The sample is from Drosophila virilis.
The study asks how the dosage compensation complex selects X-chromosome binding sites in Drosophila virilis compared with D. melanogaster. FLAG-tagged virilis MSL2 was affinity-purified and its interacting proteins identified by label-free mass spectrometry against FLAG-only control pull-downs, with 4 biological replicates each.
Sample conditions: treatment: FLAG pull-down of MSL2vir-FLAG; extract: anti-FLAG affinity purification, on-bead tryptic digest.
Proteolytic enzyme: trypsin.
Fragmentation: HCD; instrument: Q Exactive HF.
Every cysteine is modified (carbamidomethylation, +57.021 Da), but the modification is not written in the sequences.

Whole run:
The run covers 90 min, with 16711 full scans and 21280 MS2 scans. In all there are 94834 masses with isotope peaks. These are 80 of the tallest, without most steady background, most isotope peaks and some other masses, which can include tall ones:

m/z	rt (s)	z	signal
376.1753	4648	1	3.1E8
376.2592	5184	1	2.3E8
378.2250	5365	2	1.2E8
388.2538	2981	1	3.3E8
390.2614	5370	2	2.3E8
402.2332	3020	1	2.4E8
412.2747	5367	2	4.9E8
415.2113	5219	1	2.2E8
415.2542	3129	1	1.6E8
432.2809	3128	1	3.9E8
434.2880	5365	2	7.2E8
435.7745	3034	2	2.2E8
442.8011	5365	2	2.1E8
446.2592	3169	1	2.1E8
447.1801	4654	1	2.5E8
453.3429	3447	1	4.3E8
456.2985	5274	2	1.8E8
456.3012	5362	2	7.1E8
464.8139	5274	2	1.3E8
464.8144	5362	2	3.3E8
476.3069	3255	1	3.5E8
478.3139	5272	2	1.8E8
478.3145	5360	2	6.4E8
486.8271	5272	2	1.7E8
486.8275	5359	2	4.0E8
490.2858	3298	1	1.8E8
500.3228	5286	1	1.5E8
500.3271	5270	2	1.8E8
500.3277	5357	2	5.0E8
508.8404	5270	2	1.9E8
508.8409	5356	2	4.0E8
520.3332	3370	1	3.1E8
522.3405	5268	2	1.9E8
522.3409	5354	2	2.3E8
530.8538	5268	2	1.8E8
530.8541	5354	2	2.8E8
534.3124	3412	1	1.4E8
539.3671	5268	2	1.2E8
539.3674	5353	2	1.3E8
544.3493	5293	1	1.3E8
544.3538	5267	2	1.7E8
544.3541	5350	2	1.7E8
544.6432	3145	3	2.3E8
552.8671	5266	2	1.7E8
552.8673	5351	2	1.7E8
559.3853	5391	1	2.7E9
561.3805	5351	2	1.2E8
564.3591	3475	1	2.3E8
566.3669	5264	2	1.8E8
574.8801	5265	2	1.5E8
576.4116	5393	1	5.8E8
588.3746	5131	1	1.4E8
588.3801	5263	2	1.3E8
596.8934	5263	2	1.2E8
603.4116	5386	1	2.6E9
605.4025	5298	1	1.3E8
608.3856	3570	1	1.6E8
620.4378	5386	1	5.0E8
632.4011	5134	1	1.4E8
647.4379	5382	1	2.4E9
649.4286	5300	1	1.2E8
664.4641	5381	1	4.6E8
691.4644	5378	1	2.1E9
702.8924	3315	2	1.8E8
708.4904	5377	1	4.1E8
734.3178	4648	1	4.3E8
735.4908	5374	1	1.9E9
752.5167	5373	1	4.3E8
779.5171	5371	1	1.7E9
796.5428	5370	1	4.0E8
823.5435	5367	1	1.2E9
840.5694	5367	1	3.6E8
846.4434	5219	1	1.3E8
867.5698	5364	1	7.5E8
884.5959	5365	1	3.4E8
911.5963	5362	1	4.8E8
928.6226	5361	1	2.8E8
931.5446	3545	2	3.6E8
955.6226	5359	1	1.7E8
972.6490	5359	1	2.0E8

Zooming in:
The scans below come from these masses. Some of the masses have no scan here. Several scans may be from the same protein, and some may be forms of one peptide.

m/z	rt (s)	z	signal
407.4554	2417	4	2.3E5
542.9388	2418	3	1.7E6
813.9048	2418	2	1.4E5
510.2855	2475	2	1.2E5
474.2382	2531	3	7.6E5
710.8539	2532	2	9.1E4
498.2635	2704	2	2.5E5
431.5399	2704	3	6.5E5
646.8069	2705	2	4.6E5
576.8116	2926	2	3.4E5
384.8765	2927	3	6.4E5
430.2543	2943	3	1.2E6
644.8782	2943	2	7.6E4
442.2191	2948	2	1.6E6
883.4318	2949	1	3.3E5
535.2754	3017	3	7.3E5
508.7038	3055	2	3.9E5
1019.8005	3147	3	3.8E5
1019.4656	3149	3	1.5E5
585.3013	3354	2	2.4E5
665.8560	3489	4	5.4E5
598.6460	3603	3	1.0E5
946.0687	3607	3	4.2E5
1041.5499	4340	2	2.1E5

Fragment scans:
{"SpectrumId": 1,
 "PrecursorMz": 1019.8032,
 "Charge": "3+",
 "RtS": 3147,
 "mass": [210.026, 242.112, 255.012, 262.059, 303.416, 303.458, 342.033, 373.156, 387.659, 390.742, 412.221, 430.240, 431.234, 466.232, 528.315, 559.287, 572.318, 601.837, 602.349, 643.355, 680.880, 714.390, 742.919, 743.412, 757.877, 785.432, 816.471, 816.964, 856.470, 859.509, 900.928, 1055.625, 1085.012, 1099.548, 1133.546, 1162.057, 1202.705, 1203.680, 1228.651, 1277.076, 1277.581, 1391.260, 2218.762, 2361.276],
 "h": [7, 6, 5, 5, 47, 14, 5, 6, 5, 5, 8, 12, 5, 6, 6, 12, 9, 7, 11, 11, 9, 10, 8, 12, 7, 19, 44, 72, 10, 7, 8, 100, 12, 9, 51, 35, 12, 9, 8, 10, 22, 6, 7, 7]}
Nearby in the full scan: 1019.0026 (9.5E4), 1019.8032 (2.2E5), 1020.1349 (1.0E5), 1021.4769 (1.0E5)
What it could be:
  MGTTLDDGPPGVDGNDASEKNEAAAAAAPASR picked at isotope +1 90%
What each peak is: 373.16: b4-H2O, 430.24: y4, 466.23: int. PPGVD, 572.32: y6, 643.36: y7, 714.39: y8, 757.88: y16^2+, 785.43: y9, 856.47: y10, 900.93: y19^2+, 1085.01: y23^2+, 1099.55: y12, 1133.55: y24^2+, 1162.06: y25^2+, 1277.08: y27^2+, 1277.58: y27^2+ isotope

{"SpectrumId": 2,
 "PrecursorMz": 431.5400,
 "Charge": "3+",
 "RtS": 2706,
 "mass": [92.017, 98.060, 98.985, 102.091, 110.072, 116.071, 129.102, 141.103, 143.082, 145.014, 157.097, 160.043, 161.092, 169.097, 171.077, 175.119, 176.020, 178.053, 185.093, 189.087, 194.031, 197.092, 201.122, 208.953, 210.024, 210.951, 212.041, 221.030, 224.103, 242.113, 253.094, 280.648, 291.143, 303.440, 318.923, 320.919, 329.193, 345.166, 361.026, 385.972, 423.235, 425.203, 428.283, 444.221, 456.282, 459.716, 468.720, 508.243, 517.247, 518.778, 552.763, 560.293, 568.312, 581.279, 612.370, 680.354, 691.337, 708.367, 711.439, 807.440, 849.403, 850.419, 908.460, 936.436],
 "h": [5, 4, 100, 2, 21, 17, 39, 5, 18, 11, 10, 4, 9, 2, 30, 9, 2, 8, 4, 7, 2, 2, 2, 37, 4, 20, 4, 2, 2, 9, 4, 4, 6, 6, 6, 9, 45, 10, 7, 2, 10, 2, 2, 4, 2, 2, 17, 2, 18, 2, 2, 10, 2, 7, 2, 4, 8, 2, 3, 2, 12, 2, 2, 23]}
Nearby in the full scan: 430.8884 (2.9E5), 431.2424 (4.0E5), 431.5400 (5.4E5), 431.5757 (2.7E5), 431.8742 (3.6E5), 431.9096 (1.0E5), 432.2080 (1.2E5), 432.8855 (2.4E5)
What it could be:
  STAPSGTMHFTR 99%
What each peak is: 110.07: imm(H), 161.09: a2, 171.08: b2-H2O, 175.12: y1, 189.09: b2, 242.11: b3-H2O, 280.65: y4^2+, 345.17: y9^3+, 423.24: y3, 425.20: y7^2+, 459.72: y8-H2O^2+, 468.72: y8^2+, 508.24: y9-H2O^2+, 517.25: y9^2+, 552.76: y10^2+, 560.29: y4, 691.34: y5, 849.40: y7, 936.44: y8
Apparently also in the isolation window: GVVKDIVHDPGR (3+, m/z 431.24): 157.10: b2, 329.19: y3, 444.22: y4, 581.28: y5, 612.37: b6, 711.44: b7, 908.46: y8

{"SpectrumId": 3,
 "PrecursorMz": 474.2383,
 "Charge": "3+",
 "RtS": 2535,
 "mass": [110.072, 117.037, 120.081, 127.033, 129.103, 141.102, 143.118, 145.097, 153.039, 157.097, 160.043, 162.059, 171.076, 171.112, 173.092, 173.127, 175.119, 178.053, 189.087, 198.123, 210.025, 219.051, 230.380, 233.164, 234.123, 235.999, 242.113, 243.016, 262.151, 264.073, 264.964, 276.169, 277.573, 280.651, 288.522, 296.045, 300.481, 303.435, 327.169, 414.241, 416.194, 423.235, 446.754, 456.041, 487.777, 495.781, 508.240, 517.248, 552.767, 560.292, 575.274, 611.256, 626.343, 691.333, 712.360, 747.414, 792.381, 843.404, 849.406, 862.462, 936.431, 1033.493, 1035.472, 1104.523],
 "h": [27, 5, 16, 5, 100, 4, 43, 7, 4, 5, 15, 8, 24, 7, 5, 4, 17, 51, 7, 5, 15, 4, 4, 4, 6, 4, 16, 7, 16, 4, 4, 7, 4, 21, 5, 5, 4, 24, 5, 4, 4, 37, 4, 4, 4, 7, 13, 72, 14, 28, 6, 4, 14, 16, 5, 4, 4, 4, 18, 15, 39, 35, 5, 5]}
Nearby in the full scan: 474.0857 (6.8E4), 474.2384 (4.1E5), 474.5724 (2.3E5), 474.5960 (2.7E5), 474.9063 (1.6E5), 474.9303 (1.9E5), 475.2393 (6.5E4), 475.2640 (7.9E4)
Relative to scan 2, this peptide measures about 128.09 Da heavier. Recurring here: scan 2's y3, y4, y4^2+, y5, y7, y8, y9^2+ and y10^2+.
What it could be:
  KSTAPSGTMHFTR 99%
What each peak is: 110.07: imm(H), 120.08: imm(F), 145.10: int. TA-CO, 171.08: int. ST-H2O, 173.09: int. TA, 175.12: y1, 189.09: int. ST, 198.12: b2-H2O, 242.11: int. PSG, 276.17: y2, 280.65: y4^2+, 416.19: y7-H2O^2+, 423.24: y3, 508.24: y9-H2O^2+, 517.25: y9^2+, 552.77: y10^2+, 560.29: y4, 691.33: y5, 712.36: b8-H2O, 792.38: y6, 843.40: b9-H2O, 849.41: y7, 936.43: y8, 1033.49: y9, 1104.52: y10

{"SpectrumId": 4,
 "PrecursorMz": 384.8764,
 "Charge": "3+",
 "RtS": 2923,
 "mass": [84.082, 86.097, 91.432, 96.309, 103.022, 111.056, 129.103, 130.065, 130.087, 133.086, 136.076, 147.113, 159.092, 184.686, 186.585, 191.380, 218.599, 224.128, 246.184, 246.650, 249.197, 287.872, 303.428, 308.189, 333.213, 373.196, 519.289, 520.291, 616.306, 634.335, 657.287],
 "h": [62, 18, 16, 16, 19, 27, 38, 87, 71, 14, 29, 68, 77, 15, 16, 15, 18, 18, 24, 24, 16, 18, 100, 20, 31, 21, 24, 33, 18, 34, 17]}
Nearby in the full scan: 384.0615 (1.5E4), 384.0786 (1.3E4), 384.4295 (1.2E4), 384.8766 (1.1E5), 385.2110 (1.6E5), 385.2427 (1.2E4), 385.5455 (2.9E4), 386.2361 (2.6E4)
What it could be:
  LRSYNWSVK 99%
What each peak is: 84.08: imm(K-NH3), 86.10: imm(L/I), 129.10: y1-H2O, 130.09: y1-NH3, 136.08: imm(Y), 147.11: y1, 159.09: imm(W), 246.18: y2, 333.21: y3, 519.29: y4, 520.29: b4, 616.31: y5-NH3, 634.34: b5

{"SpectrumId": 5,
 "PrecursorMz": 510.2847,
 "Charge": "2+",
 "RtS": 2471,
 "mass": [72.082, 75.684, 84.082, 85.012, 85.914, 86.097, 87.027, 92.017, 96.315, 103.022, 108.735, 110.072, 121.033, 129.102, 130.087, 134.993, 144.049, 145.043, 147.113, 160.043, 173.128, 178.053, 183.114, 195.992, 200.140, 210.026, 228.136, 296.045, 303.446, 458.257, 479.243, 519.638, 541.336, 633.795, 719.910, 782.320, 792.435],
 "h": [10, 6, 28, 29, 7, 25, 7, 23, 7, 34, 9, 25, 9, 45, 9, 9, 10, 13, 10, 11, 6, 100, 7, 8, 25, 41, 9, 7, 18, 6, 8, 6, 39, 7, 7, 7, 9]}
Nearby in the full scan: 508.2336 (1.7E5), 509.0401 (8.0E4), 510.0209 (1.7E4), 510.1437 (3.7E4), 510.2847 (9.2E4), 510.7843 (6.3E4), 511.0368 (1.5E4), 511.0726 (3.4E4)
What it could be:
  NLNHPPLSK 90%
What each peak is: 84.08: imm(K-NH3), 86.10: imm(L/I), 110.07: imm(H), 129.10: y1-H2O, 130.09: y1-NH3, 147.11: y1, 200.14: a2, 228.14: b2, 479.24: b4, 541.34: y5, 792.44: y7

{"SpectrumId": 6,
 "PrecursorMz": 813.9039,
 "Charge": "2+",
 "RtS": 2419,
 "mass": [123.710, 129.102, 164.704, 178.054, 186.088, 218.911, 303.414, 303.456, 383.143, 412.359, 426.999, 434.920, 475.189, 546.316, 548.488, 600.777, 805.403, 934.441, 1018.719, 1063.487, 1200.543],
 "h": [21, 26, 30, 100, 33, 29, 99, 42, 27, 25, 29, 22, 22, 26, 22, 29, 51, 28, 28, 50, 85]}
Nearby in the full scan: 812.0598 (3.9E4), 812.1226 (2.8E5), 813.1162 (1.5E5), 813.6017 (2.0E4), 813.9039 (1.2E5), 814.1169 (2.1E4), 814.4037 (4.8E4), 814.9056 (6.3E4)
What it could be:
  ANIKHEEGTGGMQVR 90%
What each peak is: 186.09: b2, 546.32: b5-H2O, 600.78: y11^2+, 805.40: y8, 934.44: y9, 1063.49: y10, 1200.54: y11

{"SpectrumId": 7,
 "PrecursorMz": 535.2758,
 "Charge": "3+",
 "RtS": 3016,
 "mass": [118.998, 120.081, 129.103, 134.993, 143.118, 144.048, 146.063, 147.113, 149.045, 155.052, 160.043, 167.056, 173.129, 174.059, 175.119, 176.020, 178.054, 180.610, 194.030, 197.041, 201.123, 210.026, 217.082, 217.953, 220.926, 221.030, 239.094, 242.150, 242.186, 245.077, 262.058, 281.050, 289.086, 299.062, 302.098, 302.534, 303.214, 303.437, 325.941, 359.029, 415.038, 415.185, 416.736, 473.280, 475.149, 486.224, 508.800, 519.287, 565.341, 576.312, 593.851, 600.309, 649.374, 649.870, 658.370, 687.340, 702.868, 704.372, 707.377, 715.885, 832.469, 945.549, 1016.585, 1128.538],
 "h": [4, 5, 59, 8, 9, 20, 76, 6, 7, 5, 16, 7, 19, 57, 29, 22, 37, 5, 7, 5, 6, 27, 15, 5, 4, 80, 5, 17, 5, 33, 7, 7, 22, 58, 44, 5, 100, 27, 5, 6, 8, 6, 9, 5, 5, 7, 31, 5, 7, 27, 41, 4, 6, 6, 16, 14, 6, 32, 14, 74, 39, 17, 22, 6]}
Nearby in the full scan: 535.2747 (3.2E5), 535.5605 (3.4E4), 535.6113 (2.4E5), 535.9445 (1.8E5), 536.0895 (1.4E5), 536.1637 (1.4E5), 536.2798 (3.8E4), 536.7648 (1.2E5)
What it could be:
  (ac)-MDEGIALKQGTDKR 99%
What each peak is: 146.06: a1, 174.06: b1, 175.12: y1, 217.08: int. TD, 242.15: int. GIA, 242.19: int. LK, 245.08: int. DE, 289.09: b2, 302.10: int. DEG, 303.21: y2, 415.19: int. DEGI, 416.74: y7^2+, 473.28: y8^2+, 475.15: b4, 508.80: y9^2+, 519.29: y4, 565.34: y10^2+, 576.31: y5, 593.85: y11^2+, 649.37: y12-H2O^2+, 649.87: y12-H2O^2+ isotope, 658.37: y12^2+, 687.34: y6-NH3, 704.37: y6, 707.38: y13-NH3^2+, 715.89: y13^2+, 832.47: y7, 945.55: y8, 1016.59: y9

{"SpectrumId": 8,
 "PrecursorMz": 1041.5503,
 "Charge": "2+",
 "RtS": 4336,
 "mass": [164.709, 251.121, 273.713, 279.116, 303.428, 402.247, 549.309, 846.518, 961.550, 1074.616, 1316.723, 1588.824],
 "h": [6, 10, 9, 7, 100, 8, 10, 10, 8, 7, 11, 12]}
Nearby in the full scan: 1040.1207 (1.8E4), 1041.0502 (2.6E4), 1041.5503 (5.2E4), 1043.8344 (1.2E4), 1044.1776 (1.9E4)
What it could be:
  FMLTGSQNQIDAILFLNR picked at isotope +1 90%
What each peak is: 251.12: a2, 279.12: b2, 402.25: y3, 549.31: y4, 846.52: y7, 961.55: y8, 1074.62: y9, 1316.72: y11, 1588.82: y14

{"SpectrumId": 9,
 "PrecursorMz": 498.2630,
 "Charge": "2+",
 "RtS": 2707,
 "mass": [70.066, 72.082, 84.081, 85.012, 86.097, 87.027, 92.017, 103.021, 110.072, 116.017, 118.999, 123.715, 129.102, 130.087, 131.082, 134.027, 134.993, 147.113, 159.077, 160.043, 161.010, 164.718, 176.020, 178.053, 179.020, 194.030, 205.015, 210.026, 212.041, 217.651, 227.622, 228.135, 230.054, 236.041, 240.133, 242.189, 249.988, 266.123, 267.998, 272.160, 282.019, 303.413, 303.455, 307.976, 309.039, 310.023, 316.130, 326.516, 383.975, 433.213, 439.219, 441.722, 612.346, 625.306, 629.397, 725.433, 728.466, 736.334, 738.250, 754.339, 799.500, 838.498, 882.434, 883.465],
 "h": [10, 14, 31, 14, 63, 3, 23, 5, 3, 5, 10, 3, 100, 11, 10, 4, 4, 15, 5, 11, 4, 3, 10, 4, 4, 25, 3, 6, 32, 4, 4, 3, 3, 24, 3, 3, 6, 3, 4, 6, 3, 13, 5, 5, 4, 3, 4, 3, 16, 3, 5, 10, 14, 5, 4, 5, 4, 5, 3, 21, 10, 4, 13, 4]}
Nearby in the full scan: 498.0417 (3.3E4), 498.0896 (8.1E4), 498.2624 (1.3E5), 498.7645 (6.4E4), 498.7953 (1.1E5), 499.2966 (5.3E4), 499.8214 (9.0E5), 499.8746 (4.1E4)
What it could be:
  IKEWYEK 85%
  another sequence or form 15%
What each peak is: 84.08: imm(K-NH3), 86.10: imm(L/I), 129.10: y1-H2O, 130.09: y1-NH3, 147.11: y1, 242.19: b2, 433.21: y6-NH3^2+, 439.22: y3, 441.72: y6^2+, 625.31: y4, 736.33: y5-H2O, 754.34: y5, 882.43: y6

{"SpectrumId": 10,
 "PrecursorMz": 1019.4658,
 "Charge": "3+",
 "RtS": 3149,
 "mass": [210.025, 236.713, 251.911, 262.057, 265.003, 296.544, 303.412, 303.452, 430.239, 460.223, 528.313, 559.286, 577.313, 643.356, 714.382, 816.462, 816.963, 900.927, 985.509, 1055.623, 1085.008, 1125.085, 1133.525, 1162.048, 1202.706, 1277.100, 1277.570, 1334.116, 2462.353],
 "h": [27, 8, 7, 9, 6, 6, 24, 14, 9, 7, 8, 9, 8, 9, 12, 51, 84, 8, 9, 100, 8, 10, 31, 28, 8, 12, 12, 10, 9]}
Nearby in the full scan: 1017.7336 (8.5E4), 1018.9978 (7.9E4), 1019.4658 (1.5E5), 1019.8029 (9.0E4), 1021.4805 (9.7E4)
What it could be:
  MGTTLDDGPPGVDGNDASEKNEAAAAAAPASR 90%
What each peak is: 430.24: y4, 643.36: y7, 714.38: y8, 900.93: y19^2+, 985.51: y11, 1085.01: y23^2+, 1133.53: y24^2+, 1162.05: y25^2+, 1277.10: y27^2+

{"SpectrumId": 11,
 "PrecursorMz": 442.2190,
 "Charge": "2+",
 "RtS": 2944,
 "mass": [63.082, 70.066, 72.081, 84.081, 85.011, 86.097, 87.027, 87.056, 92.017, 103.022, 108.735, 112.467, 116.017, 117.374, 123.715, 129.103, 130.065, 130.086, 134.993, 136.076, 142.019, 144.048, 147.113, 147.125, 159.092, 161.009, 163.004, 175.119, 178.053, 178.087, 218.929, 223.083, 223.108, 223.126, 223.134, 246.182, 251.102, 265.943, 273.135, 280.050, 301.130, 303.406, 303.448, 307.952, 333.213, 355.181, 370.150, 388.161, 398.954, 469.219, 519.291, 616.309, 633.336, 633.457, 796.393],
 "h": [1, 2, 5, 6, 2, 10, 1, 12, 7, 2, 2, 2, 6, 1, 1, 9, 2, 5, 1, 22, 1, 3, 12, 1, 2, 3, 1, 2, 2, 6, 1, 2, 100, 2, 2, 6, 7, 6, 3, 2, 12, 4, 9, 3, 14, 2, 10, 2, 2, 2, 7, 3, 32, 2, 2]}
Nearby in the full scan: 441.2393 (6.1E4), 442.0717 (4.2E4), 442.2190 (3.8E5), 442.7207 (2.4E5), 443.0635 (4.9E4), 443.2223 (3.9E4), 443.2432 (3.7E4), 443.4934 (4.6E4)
Compared with scan 4, this peptide measures about 269.18 Da lighter. The peaks in common include scan 4's y1, y2, y3 and y4. Moved by the same mass: scan 4's b4 to 251.10 (b2 here).
What it could be:
  SYNWSVK 99%
What each peak is: 72.08: imm(V), 84.08: imm(K-NH3), 87.06: imm(N), 129.10: y1-H2O, 130.09: y1-NH3, 136.08: imm(Y), 147.11: y1, 159.09: imm(W), 223.11: a2, 246.18: y2, 251.10: b2, 273.14: int. NW-CO, 301.13: int. NW, 333.21: y3, 370.15: int. NWS-H2O, 388.16: int. NWS, 519.29: y4, 616.31: y5-NH3, 633.34: y5, 796.39: y6

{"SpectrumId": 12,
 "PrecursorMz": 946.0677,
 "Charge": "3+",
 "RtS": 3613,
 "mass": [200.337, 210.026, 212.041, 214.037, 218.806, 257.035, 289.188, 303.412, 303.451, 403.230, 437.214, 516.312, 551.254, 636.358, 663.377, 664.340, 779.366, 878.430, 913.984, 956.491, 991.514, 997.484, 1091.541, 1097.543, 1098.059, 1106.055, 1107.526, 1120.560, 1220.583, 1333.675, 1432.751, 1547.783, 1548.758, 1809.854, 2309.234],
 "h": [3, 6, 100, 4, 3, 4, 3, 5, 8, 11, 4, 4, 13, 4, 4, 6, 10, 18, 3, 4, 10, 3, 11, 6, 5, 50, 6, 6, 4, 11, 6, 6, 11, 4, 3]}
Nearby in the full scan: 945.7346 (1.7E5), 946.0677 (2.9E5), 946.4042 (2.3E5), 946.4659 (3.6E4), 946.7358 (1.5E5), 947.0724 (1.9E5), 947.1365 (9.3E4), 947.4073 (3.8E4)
What it could be: unknown

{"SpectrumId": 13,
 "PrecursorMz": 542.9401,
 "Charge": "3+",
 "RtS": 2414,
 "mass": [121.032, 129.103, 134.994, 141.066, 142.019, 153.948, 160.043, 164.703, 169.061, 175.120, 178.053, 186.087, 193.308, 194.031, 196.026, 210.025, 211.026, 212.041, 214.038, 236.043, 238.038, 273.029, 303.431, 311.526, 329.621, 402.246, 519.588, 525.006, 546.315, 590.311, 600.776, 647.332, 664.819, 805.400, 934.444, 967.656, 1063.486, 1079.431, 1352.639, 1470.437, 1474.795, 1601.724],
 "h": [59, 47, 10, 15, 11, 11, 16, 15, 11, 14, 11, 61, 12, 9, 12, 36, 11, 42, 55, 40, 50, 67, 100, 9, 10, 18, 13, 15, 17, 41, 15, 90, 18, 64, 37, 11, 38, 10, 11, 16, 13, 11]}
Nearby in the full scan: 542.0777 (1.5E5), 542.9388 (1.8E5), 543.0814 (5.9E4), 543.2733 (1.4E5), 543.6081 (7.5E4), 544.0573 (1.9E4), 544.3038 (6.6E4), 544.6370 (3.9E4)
The same neutral mass as scan 6, at another charge and at about the same time. Recurring here: that scan's b2, y8, y9, y10 and y11^2+.
What it could be:
  ANIKHEEGTGGMQVR 99%
What each peak is: 169.06: b2-NH3, 175.12: y1, 186.09: b2, 402.25: y3, 546.32: b5-H2O, 590.31: y5, 600.78: y11^2+, 647.33: y6, 664.82: y12^2+, 805.40: y8, 934.44: y9, 1063.49: y10

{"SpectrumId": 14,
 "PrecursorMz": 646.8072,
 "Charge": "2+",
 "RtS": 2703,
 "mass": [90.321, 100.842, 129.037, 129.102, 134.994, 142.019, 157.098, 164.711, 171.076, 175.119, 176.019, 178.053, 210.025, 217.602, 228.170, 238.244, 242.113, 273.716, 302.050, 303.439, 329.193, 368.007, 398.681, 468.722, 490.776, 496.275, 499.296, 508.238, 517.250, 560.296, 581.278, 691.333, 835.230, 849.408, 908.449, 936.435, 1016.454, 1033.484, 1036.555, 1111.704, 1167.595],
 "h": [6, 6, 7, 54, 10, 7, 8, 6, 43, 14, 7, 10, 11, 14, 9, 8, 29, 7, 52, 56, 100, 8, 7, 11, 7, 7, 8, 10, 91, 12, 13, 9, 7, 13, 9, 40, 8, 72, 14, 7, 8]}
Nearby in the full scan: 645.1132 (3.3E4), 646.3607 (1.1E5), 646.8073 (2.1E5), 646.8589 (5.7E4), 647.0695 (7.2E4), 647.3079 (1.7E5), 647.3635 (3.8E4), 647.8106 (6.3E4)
Same neutral mass as scan 2, in a different charge state and at about the same time. Shared peaks include that scan's y1, y4, y5, y7, y8, y8^2+ and y9^2+.
What it could be:
  STAPSGTMHFTR 99%
What each peak is: 171.08: b2-H2O, 175.12: y1, 242.11: b3-H2O, 468.72: y8^2+, 508.24: y9-H2O^2+, 517.25: y9^2+, 560.30: y4, 691.33: y5, 849.41: y7, 936.44: y8, 1016.45: y9-NH3, 1033.48: y9

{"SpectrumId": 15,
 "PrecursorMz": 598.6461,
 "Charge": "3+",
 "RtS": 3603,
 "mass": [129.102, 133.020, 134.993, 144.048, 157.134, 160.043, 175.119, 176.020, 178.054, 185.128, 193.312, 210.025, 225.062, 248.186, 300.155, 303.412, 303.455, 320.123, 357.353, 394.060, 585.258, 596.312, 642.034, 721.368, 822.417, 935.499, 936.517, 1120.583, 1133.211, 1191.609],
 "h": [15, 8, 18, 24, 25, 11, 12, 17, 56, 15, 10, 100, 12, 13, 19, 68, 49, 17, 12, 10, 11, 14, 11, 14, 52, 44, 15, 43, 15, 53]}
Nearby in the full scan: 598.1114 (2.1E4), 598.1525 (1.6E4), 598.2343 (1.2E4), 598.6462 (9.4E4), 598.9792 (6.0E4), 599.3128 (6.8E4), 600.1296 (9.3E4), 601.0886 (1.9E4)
What it could be:
  LADFGVAGQLTDTMAKR 99%
What each peak is: 157.13: a2, 175.12: y1, 185.13: b2, 300.16: b3, 320.12: int. DFG, 596.31: y11^2+, 721.37: y6, 822.42: y7, 935.50: y8, 1120.58: y10, 1191.61: y11

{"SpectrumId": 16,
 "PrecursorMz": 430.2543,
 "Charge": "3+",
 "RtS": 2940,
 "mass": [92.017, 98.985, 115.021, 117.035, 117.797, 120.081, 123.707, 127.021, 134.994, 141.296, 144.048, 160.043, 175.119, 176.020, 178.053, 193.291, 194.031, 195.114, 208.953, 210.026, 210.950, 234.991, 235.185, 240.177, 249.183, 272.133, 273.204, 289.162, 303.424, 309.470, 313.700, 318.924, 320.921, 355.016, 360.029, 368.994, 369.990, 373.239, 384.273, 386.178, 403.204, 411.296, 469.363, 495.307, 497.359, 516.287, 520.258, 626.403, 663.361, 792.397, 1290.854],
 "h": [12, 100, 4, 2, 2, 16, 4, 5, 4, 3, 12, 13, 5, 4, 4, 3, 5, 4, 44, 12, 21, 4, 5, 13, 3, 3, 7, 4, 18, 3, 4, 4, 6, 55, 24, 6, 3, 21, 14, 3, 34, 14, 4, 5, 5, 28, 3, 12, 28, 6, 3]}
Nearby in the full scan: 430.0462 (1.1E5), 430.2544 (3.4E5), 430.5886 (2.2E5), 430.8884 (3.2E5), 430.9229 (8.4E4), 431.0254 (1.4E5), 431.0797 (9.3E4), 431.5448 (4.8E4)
What it could be:
  RVKLEFINNR 99%
What each peak is: 120.08: imm(F), 175.12: y1, 240.18: b4-H2O^2+, 249.18: b4^2+, 272.13: y2-NH3, 289.16: y2, 313.70: b5^2+, 384.27: b3, 386.18: y3-NH3, 403.20: y3, 469.36: a4, 497.36: b4, 516.29: y4, 626.40: b5, 663.36: y5, 792.40: y6

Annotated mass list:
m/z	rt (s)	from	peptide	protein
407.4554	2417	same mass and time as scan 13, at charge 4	ANIKHEEGTGGMQVR	Dvir\Dref
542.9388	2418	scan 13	ANIKHEEGTGGMQVR	Dvir\Dref
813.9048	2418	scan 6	ANIKHEEGTGGMQVR	Dvir\Dref
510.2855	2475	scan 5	NLNHPPLSK	Dvir\Dref
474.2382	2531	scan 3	KSTAPSGTMHFTR	Dvir\Dref
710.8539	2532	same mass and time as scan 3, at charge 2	KSTAPSGTMHFTR	Dvir\Dref
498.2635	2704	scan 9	IKEWYEK	KRT10 of Homo sapiens (or a close relative), a contaminant
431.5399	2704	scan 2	STAPSGTMHFTR	Dvir\Dref
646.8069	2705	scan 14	STAPSGTMHFTR	Dvir\Dref
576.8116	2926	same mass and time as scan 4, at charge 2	LRSYNWSVK	Ribosomal protein L37 (B4MAA7)
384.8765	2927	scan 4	LRSYNWSVK	Ribosomal protein L37 (B4MAA7)
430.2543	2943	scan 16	RVKLEFINNR	Dvir\Dref
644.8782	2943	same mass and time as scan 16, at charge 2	RVKLEFINNR	Dvir\Dref
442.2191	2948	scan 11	SYNWSVK	Ribosomal protein L37 (B4MAA7)
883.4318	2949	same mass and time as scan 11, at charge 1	SYNWSVK	Ribosomal protein L37 (B4MAA7)
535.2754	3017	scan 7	(ac)-MDEGIALKQGTDKR	Uncharacterized protein, isoform C (B4M0B7)
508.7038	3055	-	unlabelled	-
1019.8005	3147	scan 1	MGTTLDDGPPGVDGNDASEKNEAAAAAAPASR picked at isotope +1	Uncharacterized protein, isoform C (B4M0B7)
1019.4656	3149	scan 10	MGTTLDDGPPGVDGNDASEKNEAAAAAAPASR	Uncharacterized protein, isoform C (B4M0B7)
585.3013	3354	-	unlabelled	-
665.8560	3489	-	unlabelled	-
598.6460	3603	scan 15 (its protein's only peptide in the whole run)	LADFGVAGQLTDTMAKR	non-specific serine/threonine protein kinase (B4LQ13) (rests on one peptide)
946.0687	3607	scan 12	unlabelled	-
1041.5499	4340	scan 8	FMLTGSQNQIDAILFLNR picked at isotope +1	Dvir\Dref

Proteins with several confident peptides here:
- Scans 1, 7 and 10: 2 peptides of Uncharacterized protein, isoform C (Dvir\GJ24067, B4M0B7). These scans cover residues 1-46 of its 1332 residues.
- Scans 2, 3, 5, 6, 8, 13, 14 and 16: 6 peptides of Dref (Dvir\Dref, B4M9F2). These scans cover residues 104-112, 119-128, 198-225 and 715-732 of its 742 residues.
- Scans 4 and 11: 2 peptides of Ribosomal protein L37 (Dvir\GJ15698, B4MAA7). These scans cover residues 44-52 of its 93 residues.